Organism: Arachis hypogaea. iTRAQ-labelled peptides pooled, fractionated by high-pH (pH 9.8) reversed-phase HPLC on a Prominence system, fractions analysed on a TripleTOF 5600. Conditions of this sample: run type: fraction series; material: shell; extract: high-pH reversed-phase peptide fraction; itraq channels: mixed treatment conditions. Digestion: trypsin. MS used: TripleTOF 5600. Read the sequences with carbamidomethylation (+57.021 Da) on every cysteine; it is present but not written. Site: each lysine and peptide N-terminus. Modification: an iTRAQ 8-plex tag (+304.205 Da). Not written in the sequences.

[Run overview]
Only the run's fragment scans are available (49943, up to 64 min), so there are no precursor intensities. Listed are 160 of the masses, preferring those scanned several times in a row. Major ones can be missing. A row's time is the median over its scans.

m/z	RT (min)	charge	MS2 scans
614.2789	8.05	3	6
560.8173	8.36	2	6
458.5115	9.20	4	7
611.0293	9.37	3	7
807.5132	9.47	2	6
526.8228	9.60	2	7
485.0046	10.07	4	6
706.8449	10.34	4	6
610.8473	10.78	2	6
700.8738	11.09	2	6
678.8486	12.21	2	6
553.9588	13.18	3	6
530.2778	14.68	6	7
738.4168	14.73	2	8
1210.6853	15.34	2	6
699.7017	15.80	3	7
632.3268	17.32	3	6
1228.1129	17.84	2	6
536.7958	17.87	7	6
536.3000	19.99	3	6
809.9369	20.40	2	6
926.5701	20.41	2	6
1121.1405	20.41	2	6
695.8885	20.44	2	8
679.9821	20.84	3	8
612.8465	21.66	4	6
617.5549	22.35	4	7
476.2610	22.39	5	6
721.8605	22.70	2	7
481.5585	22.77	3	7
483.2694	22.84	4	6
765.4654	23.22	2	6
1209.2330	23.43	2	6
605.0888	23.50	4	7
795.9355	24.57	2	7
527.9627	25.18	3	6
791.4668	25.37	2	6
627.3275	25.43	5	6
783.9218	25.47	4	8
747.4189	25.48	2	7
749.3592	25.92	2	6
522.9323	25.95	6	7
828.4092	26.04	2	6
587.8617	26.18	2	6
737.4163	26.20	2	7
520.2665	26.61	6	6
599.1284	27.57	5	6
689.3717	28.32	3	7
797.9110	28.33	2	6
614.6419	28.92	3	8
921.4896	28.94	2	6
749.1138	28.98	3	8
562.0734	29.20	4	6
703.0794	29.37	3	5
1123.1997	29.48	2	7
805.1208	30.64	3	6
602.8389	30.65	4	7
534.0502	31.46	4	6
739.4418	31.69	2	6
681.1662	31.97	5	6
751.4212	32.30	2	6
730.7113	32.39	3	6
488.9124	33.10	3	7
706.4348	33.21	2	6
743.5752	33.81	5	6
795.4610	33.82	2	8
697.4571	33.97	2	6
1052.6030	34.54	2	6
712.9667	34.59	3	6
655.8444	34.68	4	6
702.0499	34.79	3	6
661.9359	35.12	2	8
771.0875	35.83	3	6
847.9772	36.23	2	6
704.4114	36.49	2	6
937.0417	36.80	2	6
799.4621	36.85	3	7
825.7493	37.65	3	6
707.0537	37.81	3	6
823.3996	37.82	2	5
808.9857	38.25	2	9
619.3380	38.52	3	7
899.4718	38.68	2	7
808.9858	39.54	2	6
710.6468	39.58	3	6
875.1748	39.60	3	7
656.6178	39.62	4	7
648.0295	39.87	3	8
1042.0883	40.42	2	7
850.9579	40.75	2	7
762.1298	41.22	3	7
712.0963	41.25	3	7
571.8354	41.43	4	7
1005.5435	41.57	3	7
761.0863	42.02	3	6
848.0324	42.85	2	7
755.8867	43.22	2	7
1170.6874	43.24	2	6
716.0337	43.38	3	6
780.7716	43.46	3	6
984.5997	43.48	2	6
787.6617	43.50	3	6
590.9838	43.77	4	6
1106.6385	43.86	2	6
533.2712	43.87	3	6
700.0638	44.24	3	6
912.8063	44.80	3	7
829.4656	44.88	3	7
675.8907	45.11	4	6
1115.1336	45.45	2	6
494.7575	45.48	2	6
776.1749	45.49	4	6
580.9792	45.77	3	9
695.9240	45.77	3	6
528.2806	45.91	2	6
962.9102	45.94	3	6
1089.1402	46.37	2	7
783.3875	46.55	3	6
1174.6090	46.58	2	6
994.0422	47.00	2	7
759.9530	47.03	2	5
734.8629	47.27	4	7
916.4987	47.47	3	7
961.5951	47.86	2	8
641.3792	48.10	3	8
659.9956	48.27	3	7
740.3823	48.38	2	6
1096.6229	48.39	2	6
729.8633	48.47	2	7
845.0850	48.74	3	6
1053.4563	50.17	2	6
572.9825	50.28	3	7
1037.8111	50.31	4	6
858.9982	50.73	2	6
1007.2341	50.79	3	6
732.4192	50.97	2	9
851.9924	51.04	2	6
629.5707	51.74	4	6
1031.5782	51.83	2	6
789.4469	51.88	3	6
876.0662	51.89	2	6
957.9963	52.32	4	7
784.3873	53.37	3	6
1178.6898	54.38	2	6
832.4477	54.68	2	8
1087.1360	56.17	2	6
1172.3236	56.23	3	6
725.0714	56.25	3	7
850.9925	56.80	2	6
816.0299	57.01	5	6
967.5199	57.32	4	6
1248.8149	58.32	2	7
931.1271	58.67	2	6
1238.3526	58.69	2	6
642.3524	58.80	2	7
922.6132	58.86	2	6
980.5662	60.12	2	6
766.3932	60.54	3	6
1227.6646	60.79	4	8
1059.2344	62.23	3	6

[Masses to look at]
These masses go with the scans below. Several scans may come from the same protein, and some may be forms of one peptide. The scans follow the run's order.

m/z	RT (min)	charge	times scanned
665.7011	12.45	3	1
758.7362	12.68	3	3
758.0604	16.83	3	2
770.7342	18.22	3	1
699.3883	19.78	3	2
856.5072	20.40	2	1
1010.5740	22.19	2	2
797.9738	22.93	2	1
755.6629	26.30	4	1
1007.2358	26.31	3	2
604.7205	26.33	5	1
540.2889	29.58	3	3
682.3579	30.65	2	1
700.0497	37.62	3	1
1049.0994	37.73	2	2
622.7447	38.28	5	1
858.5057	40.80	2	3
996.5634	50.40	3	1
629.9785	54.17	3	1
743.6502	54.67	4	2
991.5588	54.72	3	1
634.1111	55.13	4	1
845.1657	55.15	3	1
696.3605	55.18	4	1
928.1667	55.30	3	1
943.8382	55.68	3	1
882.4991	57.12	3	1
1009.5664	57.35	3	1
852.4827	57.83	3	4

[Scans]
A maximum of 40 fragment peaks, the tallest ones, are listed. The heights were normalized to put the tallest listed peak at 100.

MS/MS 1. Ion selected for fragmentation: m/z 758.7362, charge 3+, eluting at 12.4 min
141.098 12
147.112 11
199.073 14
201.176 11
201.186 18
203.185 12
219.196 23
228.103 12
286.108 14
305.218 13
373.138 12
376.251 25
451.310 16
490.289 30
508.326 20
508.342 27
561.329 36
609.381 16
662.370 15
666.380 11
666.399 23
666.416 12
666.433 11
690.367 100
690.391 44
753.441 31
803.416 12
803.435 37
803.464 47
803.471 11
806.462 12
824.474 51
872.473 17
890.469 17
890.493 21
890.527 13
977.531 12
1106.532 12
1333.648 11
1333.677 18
Interpretation: ANAEISSESASVASGTGK
Confidence: 0.99
Protein: 26S proteasome non-ATPase regulatory subunit 1 homolog (Ahy_B03g062436, A0A444ZUD7)
Peaks accounted for: 451.310 = y1, 508.342 = y2, 609.381 = y3, 666.416 = y4, 753.441 = y5, 824.474 = y6, 376.251 = b1, 490.289 = b2, 561.329 = b3, 690.367 = b4, 803.464 = b5, 890.493 = b6, 977.531 = b7, 806.462 = y6-H2O, 872.473 = b6-H2O, 1333.648 = b11-H2O

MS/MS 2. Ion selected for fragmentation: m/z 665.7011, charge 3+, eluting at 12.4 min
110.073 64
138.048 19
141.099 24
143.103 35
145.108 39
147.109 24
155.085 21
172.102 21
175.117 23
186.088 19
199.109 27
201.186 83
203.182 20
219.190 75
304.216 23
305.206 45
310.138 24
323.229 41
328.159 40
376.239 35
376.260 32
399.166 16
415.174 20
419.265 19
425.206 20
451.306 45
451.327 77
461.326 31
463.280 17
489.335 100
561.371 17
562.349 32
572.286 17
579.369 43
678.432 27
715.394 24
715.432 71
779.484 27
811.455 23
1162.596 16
Interpretation: ALPEPTESSTVQK
Confidence: 0.90
Protein: Rhodanese domain-containing protein (Ahy_A08g041076, A0A445C1K3)
Peaks accounted for: 451.327 = y1, 579.369 = y2, 779.484 = y4, 489.335 = b2, 715.432 = b4, 561.371 = y2-H2O, 562.349 = y2-NH3, 425.206 = int. PEPT

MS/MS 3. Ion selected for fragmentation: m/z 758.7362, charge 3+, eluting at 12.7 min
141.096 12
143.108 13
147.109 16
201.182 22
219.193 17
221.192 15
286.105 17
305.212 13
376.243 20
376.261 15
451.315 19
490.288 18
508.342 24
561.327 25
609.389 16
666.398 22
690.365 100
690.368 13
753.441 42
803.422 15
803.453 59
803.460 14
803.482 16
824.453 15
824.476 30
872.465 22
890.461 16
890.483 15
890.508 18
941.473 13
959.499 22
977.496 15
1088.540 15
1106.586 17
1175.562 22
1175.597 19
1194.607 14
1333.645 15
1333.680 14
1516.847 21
The same precursor as scan 1 and at about the same time. Shared peaks include scan 1's b4, b5, b6, y1, y2, y3, y5 and y6.
Interpretation: ANAEISSESASVASGTGK
Confidence: 0.99
Protein: 26S proteasome non-ATPase regulatory subunit 1 homolog (Ahy_B03g062436, A0A444ZUD7)
Peaks accounted for: 451.315 = y1, 508.342 = y2, 609.389 = y3, 666.398 = y4, 753.441 = y5, 824.476 = y6, 376.243 = b1, 490.288 = b2, 561.327 = b3, 690.368 = b4, 803.453 = b5, 890.483 = b6, 977.496 = b7, 941.473 = y17-NH3++, 872.465 = b6-H2O, 959.499 = b7-H2O, 1088.540 = b8-H2O, 1175.597 = b9-H2O, 1333.645 = b11-H2O, 305.212 = cleaved tag

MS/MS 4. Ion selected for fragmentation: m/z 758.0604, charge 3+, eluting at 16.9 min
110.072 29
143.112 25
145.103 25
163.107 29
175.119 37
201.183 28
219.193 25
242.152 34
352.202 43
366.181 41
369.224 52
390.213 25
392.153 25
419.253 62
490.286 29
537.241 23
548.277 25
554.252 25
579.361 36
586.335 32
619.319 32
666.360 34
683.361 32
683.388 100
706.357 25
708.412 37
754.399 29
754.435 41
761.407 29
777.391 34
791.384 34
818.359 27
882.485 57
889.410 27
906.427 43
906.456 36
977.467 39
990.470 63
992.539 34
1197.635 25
Interpretation: NEENTTSISGNIEPLPPR
Confidence: 0.90
Protein: TPX2 C-terminal domain-containing protein (Ahy_B06g085579, A0A444YV50)
Peaks accounted for: 175.119 = y1, 369.224 = y3, 579.361 = y5, 419.253 = b1, 791.384 = b4, 352.202 = y3-NH3

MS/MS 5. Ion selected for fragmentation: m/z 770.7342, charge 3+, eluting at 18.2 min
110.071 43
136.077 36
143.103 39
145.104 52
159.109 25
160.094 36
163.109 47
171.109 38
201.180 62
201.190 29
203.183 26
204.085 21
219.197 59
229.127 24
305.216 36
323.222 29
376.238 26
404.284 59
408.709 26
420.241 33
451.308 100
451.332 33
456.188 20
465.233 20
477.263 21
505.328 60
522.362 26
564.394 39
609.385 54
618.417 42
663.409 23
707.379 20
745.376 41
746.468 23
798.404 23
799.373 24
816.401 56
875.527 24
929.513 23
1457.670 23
Interpretation: N[+0.9840]GPGNALTNLDSSTPDK
Confidence: 0.55
Protein: Peroxidase (Ahy_B04g069825, A0A444ZDN9), if the peptide is right
Peaks accounted for: 663.409 = y3, 420.241 = b1, 477.263 = b2, 745.376 = b5, 816.401 = b6, 929.513 = b7, 798.404 = b6-H2O, 799.373 = b6-NH3, 305.216 = cleaved tag

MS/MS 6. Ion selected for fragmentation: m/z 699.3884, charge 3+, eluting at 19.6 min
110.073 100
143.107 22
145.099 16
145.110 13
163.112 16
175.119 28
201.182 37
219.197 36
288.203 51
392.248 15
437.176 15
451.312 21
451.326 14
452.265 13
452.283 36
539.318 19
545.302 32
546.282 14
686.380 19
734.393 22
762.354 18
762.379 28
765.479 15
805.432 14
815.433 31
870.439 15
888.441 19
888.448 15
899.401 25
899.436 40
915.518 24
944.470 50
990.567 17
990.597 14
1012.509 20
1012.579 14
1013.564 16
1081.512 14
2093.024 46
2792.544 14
Interpretation: EGSVGATVTPQHLILNR
Confidence: 0.90
Protein: Dihydroorotase, mitochondrial (Ahy_A08g040461, A0A445BZA4)
Peaks accounted for: 175.119 = y1, 765.479 = y6, 990.597 = y8, 734.393 = b5, 805.432 = b6, 110.073 = imm(H)

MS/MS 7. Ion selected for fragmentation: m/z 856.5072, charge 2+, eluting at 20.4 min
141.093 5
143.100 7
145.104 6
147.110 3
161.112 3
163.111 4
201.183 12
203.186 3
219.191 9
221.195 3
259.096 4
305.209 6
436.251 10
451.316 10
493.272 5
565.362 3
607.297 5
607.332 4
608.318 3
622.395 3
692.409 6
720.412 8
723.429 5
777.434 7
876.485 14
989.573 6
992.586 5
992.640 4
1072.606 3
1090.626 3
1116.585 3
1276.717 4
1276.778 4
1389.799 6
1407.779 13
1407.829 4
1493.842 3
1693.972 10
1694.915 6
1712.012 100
Interpretation: MGNIGVITGNK
Confidence: 0.99
Protein: Peroxidase (Ahy_B04g069825, A0A444ZDN9)
Peaks accounted for: 451.316 = y1, 565.362 = y2, 723.429 = y4, 992.586 = y7, 1276.778 = y10, 436.251 = b1, 493.272 = b2, 720.412 = b4, 777.434 = b5, 876.485 = b6, 989.573 = b7, 1090.626 = b8, 1072.606 = b8-H2O, 692.409 = a4, 305.209 = cleaved tag

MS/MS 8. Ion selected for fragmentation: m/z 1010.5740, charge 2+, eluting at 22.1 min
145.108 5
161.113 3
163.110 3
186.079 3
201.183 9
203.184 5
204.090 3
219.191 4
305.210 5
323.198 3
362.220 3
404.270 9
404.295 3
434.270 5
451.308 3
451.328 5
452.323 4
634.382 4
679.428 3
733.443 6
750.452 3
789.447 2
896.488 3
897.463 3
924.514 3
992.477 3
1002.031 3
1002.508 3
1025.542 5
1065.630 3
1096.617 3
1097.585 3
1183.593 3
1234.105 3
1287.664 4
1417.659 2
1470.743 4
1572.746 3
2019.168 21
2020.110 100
Interpretation: VTEVYEASSAEVK
Confidence: 0.99
Protein: Plasma membrane-associated cation-binding protein (Ahy_B04g070361, A0A444ZGE9)
Peaks accounted for: 451.308 = y1, 679.428 = y3, 750.452 = y4, 924.514 = y6, 1287.664 = y9, 634.382 = b3, 733.443 = b4, 896.488 = b5, 1025.542 = b6, 1183.593 = b8, 1470.743 = b11, 1002.031 = p-NH3++, 305.210 = cleaved tag

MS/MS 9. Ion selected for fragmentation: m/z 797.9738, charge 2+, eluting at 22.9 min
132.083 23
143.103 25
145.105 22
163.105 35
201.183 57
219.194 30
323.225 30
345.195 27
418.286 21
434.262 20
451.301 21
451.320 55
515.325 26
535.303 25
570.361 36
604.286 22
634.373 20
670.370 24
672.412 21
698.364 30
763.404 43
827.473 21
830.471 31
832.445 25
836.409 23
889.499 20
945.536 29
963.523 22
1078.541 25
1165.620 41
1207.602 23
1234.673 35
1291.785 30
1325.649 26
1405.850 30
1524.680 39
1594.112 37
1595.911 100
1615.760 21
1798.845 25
Interpretation: unidentified

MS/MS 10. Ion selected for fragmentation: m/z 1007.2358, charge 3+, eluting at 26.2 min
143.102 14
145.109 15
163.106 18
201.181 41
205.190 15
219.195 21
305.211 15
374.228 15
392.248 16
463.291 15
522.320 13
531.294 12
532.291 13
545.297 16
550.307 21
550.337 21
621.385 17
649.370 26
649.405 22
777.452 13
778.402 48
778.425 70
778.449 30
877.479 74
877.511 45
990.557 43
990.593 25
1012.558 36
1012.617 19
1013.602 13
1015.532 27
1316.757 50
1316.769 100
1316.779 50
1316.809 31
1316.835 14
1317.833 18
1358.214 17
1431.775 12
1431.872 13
Interpretation: SASVEVIPVSAEDDPKIEEQLR
Confidence: 0.90
Protein: Pyruvate kinase (Ahy_B05g073874, A0A444YX87)
Peaks accounted for: 545.297 = y4, 1316.779 = y8, 1431.775 = y9, 1015.532 = y15++, 392.248 = b1, 550.307 = b3, 649.370 = b4, 778.425 = b5, 877.479 = b6, 990.593 = b7, 532.291 = b3-H2O, 1358.214 = b20-NH3++, 522.320 = a3, 621.385 = a4, 305.211 = cleaved tag

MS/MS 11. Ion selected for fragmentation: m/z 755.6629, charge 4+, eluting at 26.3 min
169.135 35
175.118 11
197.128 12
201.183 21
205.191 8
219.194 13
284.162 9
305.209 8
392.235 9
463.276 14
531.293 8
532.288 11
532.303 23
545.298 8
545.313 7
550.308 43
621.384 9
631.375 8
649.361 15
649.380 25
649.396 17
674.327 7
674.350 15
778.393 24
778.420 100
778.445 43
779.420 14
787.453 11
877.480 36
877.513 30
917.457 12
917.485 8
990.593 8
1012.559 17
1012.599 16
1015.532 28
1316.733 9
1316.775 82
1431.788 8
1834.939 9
Same neutral mass as scan 10, in a different charge state and at about the same time. The peaks in common include scan 10's b4, b5, b6, b7, y4, y8, y9 and y15++.
Interpretation: SASVEVIPVSAEDDPKIEEQLR
Confidence: 0.99
Protein: Pyruvate kinase (Ahy_B05g073874, A0A444YX87)
Peaks accounted for: 175.118 = y1, 545.298 = y4, 674.350 = y5, 1316.775 = y8, 1431.788 = y9, 917.485 = y13++, 1015.532 = y15++, 392.235 = b1, 463.276 = b2, 550.308 = b3, 649.380 = b4, 778.420 = b5, 877.480 = b6, 990.593 = b7, 532.303 = b3-H2O, 631.375 = b4-H2O, 621.384 = a4, 197.128 = int. PV, 305.209 = cleaved tag, 779.420 = b5 iso1

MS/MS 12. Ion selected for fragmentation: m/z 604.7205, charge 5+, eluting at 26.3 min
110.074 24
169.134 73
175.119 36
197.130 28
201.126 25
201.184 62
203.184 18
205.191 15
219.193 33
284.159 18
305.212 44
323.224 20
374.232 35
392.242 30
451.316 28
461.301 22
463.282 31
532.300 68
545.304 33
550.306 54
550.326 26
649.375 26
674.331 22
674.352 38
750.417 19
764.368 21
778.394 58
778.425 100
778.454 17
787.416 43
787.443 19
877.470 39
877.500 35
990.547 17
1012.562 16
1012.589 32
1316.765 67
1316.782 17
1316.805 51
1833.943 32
Same neutral mass as scan 11, at another charge and at about the same time. The peaks in common include that scan's b3, b4, b5, b6, y1, y4, y5 and y8.
Interpretation: SASVEVIPVSAEDDPKIEEQLR
Confidence: 0.99
Protein: Pyruvate kinase (Ahy_B05g073874, A0A444YX87)
Peaks accounted for: 175.119 = y1, 545.304 = y4, 674.352 = y5, 787.443 = y6, 1316.782 = y8, 1833.943 = y13, 392.242 = b1, 463.282 = b2, 550.306 = b3, 649.375 = b4, 778.425 = b5, 877.500 = b6, 532.300 = b3-H2O, 284.159 = int. PVS, 305.212 = cleaved tag

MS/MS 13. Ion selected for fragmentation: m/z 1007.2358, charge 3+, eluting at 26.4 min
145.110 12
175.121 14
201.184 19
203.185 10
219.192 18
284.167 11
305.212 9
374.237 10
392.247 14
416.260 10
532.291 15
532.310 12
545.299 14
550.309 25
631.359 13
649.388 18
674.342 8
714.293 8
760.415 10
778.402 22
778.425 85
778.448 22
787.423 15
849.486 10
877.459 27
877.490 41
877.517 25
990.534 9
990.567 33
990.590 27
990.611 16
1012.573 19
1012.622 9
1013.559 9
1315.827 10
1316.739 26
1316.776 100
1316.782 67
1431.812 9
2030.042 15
Same precursor as scan 10 and at about the same time. Shared peaks include that scan's b1, b3, b5, b6, y4 and y8.
Interpretation: SASVEVIPVSAEDDPKIEEQLR
Confidence: 0.99
Protein: Pyruvate kinase (Ahy_B05g073874, A0A444YX87)
Peaks accounted for: 175.121 = y1, 416.260 = y3, 545.299 = y4, 674.342 = y5, 787.423 = y6, 1316.782 = y8, 1431.812 = y9, 2030.042 = y15, 392.247 = b1, 550.309 = b3, 649.388 = b4, 778.425 = b5, 877.490 = b6, 990.567 = b7, 532.310 = b3-H2O, 760.415 = b5-H2O, 305.212 = cleaved tag

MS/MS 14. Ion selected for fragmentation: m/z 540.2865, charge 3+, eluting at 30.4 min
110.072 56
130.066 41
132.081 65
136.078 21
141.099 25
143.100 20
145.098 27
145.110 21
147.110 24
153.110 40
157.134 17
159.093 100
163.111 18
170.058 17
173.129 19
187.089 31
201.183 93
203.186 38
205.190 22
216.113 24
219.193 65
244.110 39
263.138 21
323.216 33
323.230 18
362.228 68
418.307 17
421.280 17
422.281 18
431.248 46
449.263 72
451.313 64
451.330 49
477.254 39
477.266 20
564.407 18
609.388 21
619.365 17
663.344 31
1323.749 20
Interpretation: no peptide assigned

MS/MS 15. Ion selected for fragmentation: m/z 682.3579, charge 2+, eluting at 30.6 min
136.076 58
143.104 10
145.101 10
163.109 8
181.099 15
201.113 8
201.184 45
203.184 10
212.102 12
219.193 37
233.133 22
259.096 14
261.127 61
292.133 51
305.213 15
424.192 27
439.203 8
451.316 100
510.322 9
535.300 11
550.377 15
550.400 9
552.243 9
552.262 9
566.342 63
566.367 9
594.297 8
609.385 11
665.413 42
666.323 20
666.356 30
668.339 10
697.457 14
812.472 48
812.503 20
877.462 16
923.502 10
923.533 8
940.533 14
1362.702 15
Interpretation: no confident match

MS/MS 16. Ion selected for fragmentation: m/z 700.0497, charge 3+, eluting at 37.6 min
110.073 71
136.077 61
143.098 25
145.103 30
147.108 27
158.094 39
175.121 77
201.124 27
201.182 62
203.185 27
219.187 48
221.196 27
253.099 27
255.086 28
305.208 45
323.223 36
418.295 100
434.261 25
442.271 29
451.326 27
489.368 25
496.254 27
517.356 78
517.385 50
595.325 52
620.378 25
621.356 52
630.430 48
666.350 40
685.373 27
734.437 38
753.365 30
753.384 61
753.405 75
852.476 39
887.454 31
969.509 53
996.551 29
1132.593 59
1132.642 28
Interpretation: IVIANDSDLVSAVSYAR isolated at M+1
Confidence: 0.90
Also possible: IVIAN[+0.9840]DSDLVSAVSYAR [0.05]
Protein: CBS domain-containing protein (Ahy_B08g089189, A0A444XX19)
Peaks accounted for, taking the likeliest candidate: 175.121 = y1, 496.254 = y4, 595.325 = y5, 666.350 = y6, 753.384 = y7, 418.295 = b1, 517.356 = b2, 1132.593 = b8, 158.094 = y1-NH3, 489.368 = a2, 136.077 = imm(Y)

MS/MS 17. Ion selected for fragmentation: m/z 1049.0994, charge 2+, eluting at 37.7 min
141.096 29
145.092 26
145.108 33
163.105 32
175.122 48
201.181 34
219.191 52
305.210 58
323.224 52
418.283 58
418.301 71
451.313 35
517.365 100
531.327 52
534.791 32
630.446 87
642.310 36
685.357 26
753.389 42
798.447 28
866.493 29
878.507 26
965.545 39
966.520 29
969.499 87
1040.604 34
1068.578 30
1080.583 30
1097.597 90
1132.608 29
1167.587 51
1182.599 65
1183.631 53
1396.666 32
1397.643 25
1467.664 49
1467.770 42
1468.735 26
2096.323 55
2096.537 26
Interpretation: IVIANDSDLVSAVSYAR
Confidence: 0.99
Protein: CBS domain-containing protein (Ahy_B08g089189, A0A444XX19)
Peaks accounted for: 175.122 = y1, 753.389 = y7, 965.545 = y9, 1080.583 = y10, 1167.587 = y11, 1396.666 = y13, 418.301 = b1, 517.365 = b2, 630.446 = b3, 1132.608 = b8, 305.210 = cleaved tag

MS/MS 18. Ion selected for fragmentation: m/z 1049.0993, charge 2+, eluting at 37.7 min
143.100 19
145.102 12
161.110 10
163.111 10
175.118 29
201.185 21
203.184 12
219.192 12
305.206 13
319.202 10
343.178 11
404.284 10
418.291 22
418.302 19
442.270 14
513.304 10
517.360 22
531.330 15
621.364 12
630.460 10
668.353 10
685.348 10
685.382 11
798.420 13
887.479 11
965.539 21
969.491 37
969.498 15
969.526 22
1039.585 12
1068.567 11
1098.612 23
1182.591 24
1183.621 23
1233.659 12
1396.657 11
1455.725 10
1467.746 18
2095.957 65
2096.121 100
Same precursor as scan 17 and at about the same time. Shared peaks include that scan's b1, b2, b3, y1, y9 and y13.
Interpretation: IVIANDSDLVSAVSYAR
Confidence: 0.90
Protein: CBS domain-containing protein (Ahy_B08g089189, A0A444XX19)
Peaks accounted for: 175.118 = y1, 965.539 = y9, 1396.657 = y13, 418.302 = b1, 517.360 = b2, 630.460 = b3

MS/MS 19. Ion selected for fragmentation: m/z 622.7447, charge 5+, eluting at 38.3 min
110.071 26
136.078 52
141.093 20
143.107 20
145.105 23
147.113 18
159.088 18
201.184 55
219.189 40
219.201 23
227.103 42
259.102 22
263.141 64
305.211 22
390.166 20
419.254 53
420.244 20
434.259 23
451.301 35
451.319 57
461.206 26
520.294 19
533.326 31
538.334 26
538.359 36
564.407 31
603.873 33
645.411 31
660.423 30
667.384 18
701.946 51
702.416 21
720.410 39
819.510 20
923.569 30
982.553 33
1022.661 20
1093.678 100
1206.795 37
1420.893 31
Interpretation: KGEVALLTIAPEYAFGSSESK
Confidence: 0.90
Protein: peptidylprolyl isomerase (Ahy_A09g045817, A0A445BN90)
Peaks accounted for: 451.319 = y1, 538.359 = y2, 667.384 = y3, 923.569 = b3, 1022.661 = b4, 1093.678 = b5, 660.423 = b7++, 1420.893 = b8, 538.334 = b5-H2O++, 701.946 = b8-H2O++, 390.166 = int. PEY, 136.078 = imm(Y), 305.211 = cleaved tag

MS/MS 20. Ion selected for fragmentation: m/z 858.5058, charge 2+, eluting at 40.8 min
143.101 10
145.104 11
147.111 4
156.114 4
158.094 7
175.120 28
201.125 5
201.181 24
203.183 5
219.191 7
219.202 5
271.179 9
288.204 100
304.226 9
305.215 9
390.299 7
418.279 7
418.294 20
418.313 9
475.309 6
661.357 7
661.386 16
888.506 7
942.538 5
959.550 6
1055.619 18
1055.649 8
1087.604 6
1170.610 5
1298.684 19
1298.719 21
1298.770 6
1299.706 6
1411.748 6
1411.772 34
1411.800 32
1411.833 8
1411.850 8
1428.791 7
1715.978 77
Interpretation: LGADLNAQLLDIR
Confidence: 0.99
Protein: Rhodanese domain-containing protein (Ahy_A08g041076, A0A445C1K3)
Peaks accounted for: 175.120 = y1, 288.204 = y2, 942.538 = y8, 1055.619 = y9, 1298.719 = y12, 418.294 = b1, 475.309 = b2, 661.386 = b4, 888.506 = b6, 959.550 = b7, 1087.604 = b8, 1428.791 = b11, 158.094 = y1-NH3, 271.179 = y2-NH3, 1411.772 = b11-NH3, 390.299 = a1, 305.215 = cleaved tag

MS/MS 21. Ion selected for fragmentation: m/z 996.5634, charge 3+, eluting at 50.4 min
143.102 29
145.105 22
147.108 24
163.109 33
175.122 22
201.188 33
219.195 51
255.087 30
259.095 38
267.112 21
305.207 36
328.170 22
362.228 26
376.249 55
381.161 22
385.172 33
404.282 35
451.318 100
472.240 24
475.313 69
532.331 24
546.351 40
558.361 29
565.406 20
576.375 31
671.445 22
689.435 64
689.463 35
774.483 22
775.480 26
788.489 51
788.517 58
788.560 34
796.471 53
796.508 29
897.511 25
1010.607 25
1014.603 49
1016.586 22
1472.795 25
Interpretation: AVTLVPEPFTM[+15.9949]ENDLLTPTFK
Confidence: 0.90
Protein: Long-chain-fatty-acid--CoA ligase (Ahy_B05g078614, A0A444Z7I1)
Peaks accounted for: 451.318 = y1, 796.471 = y4, 1010.607 = y6, 376.249 = b1, 475.313 = b2, 576.375 = b3, 689.463 = b4, 788.517 = b5, 1014.603 = b7, 558.361 = b3-H2O, 671.445 = b4-H2O

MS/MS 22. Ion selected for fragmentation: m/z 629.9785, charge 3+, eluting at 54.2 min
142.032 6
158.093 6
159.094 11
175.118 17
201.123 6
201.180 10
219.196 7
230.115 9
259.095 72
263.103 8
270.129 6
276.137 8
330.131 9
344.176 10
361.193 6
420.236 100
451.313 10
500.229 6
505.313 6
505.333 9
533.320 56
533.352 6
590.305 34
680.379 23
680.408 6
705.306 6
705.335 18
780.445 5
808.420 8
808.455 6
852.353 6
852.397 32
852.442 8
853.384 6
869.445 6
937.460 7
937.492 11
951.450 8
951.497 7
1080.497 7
Interpretation: DIFQEVFDTQWR
Confidence: 0.99
Protein: Isocitrate dehydrogenase [NADP] (Ahy_A07g036106, A0A445CF97)
Peaks accounted for: 175.118 = y1, 361.193 = y2, 590.305 = y4, 705.335 = y5, 852.397 = y6, 951.450 = y7, 1080.497 = y8, 420.236 = b1, 533.320 = b2, 680.379 = b3, 808.455 = b4, 937.492 = b5, 158.093 = y1-NH3, 344.176 = y2-NH3, 505.333 = a2, 263.103 = int. FD, 159.094 = imm(W)

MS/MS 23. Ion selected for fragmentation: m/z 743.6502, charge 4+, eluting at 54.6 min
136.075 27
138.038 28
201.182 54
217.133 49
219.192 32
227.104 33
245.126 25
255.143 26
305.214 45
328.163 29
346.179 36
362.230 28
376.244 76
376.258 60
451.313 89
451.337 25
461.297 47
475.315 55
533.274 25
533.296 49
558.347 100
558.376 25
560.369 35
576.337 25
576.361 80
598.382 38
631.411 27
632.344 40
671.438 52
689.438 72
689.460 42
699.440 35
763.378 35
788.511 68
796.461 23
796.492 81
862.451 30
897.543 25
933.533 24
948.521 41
Compared with scan 21, the neutral mass is about 16.10 Da lighter. Recurring here: that scan's b1, b2, b3, b4, b5 and y1.
Interpretation: AVTLVPEPFTMENDLLTPTFK
Confidence: 0.99
Protein: Long-chain-fatty-acid--CoA ligase (Ahy_B05g078614, A0A444Z7I1)
Peaks accounted for: 451.313 = y1, 598.382 = y2, 699.440 = y3, 796.492 = y4, 897.543 = y5, 376.244 = b1, 475.315 = b2, 576.361 = b3, 689.460 = b4, 788.511 = b5, 558.347 = b3-H2O, 671.438 = b4-H2O, 217.133 = int. PF-CO, 245.126 = int. PF

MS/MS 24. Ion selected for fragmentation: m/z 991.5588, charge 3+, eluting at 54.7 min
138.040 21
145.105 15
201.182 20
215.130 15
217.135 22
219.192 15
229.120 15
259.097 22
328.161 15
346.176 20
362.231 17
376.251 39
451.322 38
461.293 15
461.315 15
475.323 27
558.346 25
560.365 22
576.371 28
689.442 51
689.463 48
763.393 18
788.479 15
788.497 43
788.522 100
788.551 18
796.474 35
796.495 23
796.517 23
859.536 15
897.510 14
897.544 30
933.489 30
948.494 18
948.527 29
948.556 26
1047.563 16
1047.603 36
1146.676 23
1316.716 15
Interpretation: AVTLVPEPFTMENDLLTPTFK isolated at M+1
Confidence: 0.75
Also possible: AVTLVPEPFTMEN[+0.9840]DLLTPTFK [0.15]
Protein: Long-chain-fatty-acid--CoA ligase (Ahy_B05g078614, A0A444Z7I1)
Peaks accounted for, taking the likeliest candidate: 451.322 = y1, 796.495 = y4, 897.544 = y5, 376.251 = b1, 475.323 = b2, 576.371 = b3, 689.463 = b4, 788.522 = b5, 346.176 = int. PFT

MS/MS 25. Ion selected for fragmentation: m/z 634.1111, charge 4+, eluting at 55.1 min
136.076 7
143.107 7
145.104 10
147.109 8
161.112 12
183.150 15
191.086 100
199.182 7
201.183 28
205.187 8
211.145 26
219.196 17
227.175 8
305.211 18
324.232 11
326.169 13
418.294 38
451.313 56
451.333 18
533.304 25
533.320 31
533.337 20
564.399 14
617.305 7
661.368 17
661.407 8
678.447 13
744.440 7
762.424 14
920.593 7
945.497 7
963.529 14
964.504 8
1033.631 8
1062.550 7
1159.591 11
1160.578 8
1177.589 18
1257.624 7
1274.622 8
Interpretation: LDQTSNVDPLILLENIK
Confidence: 0.90
Protein: 4-(cytidine 5'-diphospho)-2-C-methyl-D-erythritol kinase (Ahy_A07g034315, A0A445CBS5)
Peaks accounted for: 451.313 = y1, 564.399 = y2, 678.447 = y3, 418.294 = b1, 533.320 = b2, 762.424 = b4, 1177.589 = b8, 661.407 = y3-NH3, 945.497 = b6-H2O, 1159.591 = b8-H2O, 1160.578 = b8-NH3, 1257.624 = b9-NH3, 326.169 = int. DPL, 305.211 = cleaved tag

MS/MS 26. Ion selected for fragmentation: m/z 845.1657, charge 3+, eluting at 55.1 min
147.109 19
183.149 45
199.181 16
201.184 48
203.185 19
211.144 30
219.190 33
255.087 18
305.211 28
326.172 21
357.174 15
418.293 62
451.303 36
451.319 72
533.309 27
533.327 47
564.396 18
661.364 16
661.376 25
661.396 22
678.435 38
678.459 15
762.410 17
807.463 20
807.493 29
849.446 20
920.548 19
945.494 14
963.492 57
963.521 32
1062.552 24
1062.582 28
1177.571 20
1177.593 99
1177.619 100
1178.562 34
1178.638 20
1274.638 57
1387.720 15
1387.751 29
Same neutral mass as scan 25, at another charge and at about the same time. The peaks in common include that scan's b1, b2, b4, b8, y1, y2 and y3.
Interpretation: LDQTSNVDPLILLENIK
Confidence: 0.99
Protein: 4-(cytidine 5'-diphospho)-2-C-methyl-D-erythritol kinase (Ahy_A07g034315, A0A445CBS5)
Peaks accounted for: 451.319 = y1, 564.396 = y2, 678.435 = y3, 807.493 = y4, 920.548 = y5, 418.293 = b1, 533.327 = b2, 661.376 = b3, 762.410 = b4, 849.446 = b5, 963.492 = b6, 1062.582 = b7, 1177.593 = b8, 1274.638 = b9, 1387.751 = b10, 945.494 = b6-H2O, 183.149 = int. PL-CO, 211.144 = int. PL, 357.174 = int. LEN, 305.211 = cleaved tag

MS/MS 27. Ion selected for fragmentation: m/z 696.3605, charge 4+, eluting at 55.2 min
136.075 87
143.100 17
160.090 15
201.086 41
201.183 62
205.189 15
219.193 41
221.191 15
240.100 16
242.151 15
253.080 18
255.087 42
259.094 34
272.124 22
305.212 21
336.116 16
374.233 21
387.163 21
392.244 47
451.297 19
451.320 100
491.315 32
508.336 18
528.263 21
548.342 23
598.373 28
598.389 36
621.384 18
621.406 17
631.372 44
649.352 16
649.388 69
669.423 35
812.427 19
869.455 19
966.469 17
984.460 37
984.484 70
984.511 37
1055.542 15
Interpretation: SVGTYGDAEAAAIQQFAEAFK
Confidence: 0.99
Protein: Chalcone-flavonone isomerase family protein (Ahy_B09g099541, A0A444XU76)
Peaks accounted for: 451.320 = y1, 598.389 = y2, 669.423 = y3, 392.244 = b1, 491.315 = b2, 548.342 = b3, 649.388 = b4, 869.455 = b6, 984.484 = b7, 1055.542 = b8, 631.372 = b4-H2O, 966.469 = b7-H2O, 201.086 = int. AE, 242.151 = int. IQ, 272.124 = int. AEA, 136.075 = imm(Y), 305.212 = cleaved tag

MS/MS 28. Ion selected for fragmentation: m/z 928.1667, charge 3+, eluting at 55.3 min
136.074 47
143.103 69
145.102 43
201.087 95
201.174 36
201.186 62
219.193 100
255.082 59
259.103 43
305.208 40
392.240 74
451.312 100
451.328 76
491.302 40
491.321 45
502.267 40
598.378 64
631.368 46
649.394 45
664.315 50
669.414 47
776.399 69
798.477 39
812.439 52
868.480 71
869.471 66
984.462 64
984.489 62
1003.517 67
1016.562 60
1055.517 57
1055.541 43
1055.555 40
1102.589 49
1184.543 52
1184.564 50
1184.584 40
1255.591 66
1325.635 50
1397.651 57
Same neutral mass as scan 27, in a different charge state and at about the same time. Recurring here: that scan's b2, b4, b6, b7, b8, y1, y2 and y3.
Interpretation: SVGTYGDAEAAAIQQFAEAFK
Confidence: 0.99
Protein: Chalcone-flavonone isomerase family protein (Ahy_B09g099541, A0A444XU76)
Peaks accounted for: 451.312 = y1, 598.378 = y2, 669.414 = y3, 798.477 = y4, 1016.562 = y6, 392.240 = b1, 491.321 = b2, 649.394 = b4, 812.439 = b5, 869.471 = b6, 984.489 = b7, 1055.541 = b8, 1184.564 = b9, 1255.591 = b10, 1397.651 = b12, 631.368 = b4-H2O, 136.074 = imm(Y), 305.208 = cleaved tag

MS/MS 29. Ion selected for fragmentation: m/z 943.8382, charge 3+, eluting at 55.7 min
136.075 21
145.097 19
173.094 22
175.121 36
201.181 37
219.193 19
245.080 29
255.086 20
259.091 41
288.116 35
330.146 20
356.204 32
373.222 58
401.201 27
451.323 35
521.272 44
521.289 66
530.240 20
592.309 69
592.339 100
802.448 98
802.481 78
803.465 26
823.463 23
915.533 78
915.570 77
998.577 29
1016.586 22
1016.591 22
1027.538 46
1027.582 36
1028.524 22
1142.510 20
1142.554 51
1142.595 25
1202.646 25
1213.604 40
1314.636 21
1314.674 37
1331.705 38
Interpretation: TDAPIITADELATADGFVFGFPTR
Confidence: 0.99
Protein: NAD(P)H dehydrogenase (quinone) (Ahy_B08g093021, A0A444Y536)
Peaks accounted for: 175.121 = y1, 373.222 = y3, 1027.538 = y9, 1142.554 = y10, 1213.604 = y11, 1314.636 = y12, 521.289 = b2, 802.448 = b5, 915.533 = b6, 1016.591 = b7, 1202.646 = b9, 1331.705 = b10, 998.577 = b7-H2O, 288.116 = int. TAD, 401.201 = int. ITAD

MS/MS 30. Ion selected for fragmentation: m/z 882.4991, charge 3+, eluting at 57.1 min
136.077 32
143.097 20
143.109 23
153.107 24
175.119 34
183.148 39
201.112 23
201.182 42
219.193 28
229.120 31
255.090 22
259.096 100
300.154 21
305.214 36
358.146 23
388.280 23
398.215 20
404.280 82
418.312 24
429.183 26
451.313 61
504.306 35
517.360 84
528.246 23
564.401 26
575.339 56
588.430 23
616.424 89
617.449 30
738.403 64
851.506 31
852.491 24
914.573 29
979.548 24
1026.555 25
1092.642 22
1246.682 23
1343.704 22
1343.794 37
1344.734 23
Interpretation: AQAYIQLADLDLAEFDIK
Confidence: 0.90
Protein: peptidylprolyl isomerase (Ahy_A09g045817, A0A445BN90)
Peaks accounted for: 451.313 = y1, 564.401 = y2, 504.306 = b2, 575.339 = b3, 738.403 = b4, 851.506 = b5, 979.548 = b6, 1092.642 = b7, 300.154 = int. LAD, 136.077 = imm(Y), 305.214 = cleaved tag

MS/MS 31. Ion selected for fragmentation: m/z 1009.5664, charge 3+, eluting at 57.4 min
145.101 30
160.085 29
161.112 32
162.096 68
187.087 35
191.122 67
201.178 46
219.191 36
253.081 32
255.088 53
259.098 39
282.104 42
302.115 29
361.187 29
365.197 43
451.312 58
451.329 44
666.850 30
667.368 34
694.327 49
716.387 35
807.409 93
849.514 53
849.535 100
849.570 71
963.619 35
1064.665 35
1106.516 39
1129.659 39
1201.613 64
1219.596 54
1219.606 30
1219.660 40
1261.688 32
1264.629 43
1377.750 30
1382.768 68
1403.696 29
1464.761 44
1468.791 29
Interpretation: EMELPDSILALEGNFTLPTSLK
Confidence: 0.90
Protein: BRO1 domain-containing protein (Ahy_A09g042126, A0A445BEV0)
Peaks accounted for: 451.312 = y1, 849.514 = y5, 694.327 = b3, 807.409 = b4, 1106.516 = b7, 1219.606 = b8

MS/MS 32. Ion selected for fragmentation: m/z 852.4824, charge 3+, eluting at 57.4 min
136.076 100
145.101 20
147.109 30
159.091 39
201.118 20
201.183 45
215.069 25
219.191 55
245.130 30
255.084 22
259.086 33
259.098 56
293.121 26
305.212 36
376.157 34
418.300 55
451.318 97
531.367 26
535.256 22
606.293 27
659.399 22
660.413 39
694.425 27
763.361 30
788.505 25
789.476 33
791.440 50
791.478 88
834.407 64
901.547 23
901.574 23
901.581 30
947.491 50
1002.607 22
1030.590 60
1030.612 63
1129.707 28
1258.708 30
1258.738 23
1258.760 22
Interpretation: LLEQLEVEYETLPGWK
Confidence: 0.99
Protein: Adenylosuccinate synthetase, chloroplastic (PURA, A0A444ZJY2)
Peaks accounted for: 451.318 = y1, 694.425 = y3, 791.478 = y4, 418.300 = b1, 660.413 = b3, 901.574 = b5, 1030.612 = b6, 1258.708 = b8, 136.076 = imm(Y), 159.091 = imm(W), 305.212 = cleaved tag

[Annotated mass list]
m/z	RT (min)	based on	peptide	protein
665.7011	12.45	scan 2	ALPEPTESSTVQK	Rhodanese domain-containing protein (A0A445C1K3)
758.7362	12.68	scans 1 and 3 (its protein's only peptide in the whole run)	ANAEISSESASVASGTGK	26S proteasome non-ATPase regulatory subunit 1 homolog (A0A444ZUD7) (rests on one peptide)
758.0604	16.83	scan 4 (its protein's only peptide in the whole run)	NEENTTSISGNIEPLPPR	TPX2 C-terminal domain-containing protein (A0A444YV50) (rests on one peptide)
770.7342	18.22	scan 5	N[+0.9840]GPGNALTNLDSSTPDK (uncertain)	Peroxidase (A0A444ZDN9), if the peptide is right
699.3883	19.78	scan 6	EGSVGATVTPQHLILNR	Dihydroorotase, mitochondrial (A0A445BZA4)
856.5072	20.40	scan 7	MGNIGVITGNK	Peroxidase (A0A444ZDN9)
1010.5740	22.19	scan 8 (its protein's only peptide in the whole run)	VTEVYEASSAEVK	Plasma membrane-associated cation-binding protein (A0A444ZGE9) (rests on one peptide)
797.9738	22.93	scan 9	unlabelled	-
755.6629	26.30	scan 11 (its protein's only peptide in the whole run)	SASVEVIPVSAEDDPKIEEQLR	Pyruvate kinase (A0A444YX87) (rests on one peptide)
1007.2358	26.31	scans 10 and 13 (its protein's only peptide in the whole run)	SASVEVIPVSAEDDPKIEEQLR	Pyruvate kinase (A0A444YX87) (rests on one peptide)
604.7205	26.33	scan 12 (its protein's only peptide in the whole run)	SASVEVIPVSAEDDPKIEEQLR	Pyruvate kinase (A0A444YX87) (rests on one peptide)
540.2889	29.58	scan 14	unlabelled	-
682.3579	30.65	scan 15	unlabelled	-
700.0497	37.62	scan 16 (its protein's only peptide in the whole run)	IVIANDSDLVSAVSYAR isolated at M+1	CBS domain-containing protein (A0A444XX19) (rests on one peptide)
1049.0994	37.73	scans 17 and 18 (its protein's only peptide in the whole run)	IVIANDSDLVSAVSYAR	CBS domain-containing protein (A0A444XX19) (rests on one peptide)
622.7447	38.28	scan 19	KGEVALLTIAPEYAFGSSESK	peptidylprolyl isomerase (A0A445BN90)
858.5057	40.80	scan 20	LGADLNAQLLDIR	Rhodanese domain-containing protein (A0A445C1K3)
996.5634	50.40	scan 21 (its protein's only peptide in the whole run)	AVTLVPEPFTM[+15.9949]ENDLLTPTFK	Long-chain-fatty-acid--CoA ligase (A0A444Z7I1) (rests on one peptide)
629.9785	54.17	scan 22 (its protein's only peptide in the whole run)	DIFQEVFDTQWR	Isocitrate dehydrogenase [NADP] (A0A445CF97) (rests on one peptide)
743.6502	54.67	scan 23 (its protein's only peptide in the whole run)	AVTLVPEPFTMENDLLTPTFK	Long-chain-fatty-acid--CoA ligase (A0A444Z7I1) (rests on one peptide)
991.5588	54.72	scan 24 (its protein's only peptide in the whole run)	AVTLVPEPFTMENDLLTPTFK isolated at M+1 (uncertain)	Long-chain-fatty-acid--CoA ligase (A0A444Z7I1) (rests on one peptide)
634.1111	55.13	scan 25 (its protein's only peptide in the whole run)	LDQTSNVDPLILLENIK	4-(cytidine 5'-diphospho)-2-C-methyl-D-erythritol kinase (A0A445CBS5) (rests on one peptide)
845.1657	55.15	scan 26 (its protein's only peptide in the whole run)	LDQTSNVDPLILLENIK	4-(cytidine 5'-diphospho)-2-C-methyl-D-erythritol kinase (A0A445CBS5) (rests on one peptide)
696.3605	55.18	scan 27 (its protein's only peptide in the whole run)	SVGTYGDAEAAAIQQFAEAFK	Chalcone-flavonone isomerase family protein (A0A444XU76) (rests on one peptide)
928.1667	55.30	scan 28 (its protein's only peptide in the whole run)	SVGTYGDAEAAAIQQFAEAFK	Chalcone-flavonone isomerase family protein (A0A444XU76) (rests on one peptide)
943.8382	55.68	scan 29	TDAPIITADELATADGFVFGFPTR	NAD(P)H dehydrogenase (quinone) (A0A444Y536)
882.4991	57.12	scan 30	AQAYIQLADLDLAEFDIK	peptidylprolyl isomerase (A0A445BN90)
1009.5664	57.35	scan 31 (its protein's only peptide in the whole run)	EMELPDSILALEGNFTLPTSLK	BRO1 domain-containing protein (A0A445BEV0) (rests on one peptide)
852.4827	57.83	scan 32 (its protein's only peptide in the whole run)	LLEQLEVEYETLPGWK	PURA (rests on one peptide)

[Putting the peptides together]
- Scans 2 and 20: 2 peptides of Rhodanese domain-containing protein (Ahy_A08g041076, A0A445C1K3). These scans cover residues 146-158 and 367-379 of its 432 residues.
- Scans 19 and 30: 2 peptides of peptidylprolyl isomerase (Ahy_A09g045817, A0A445BN90). These scans cover residues 348-368 and 497-514 of its 575 residues.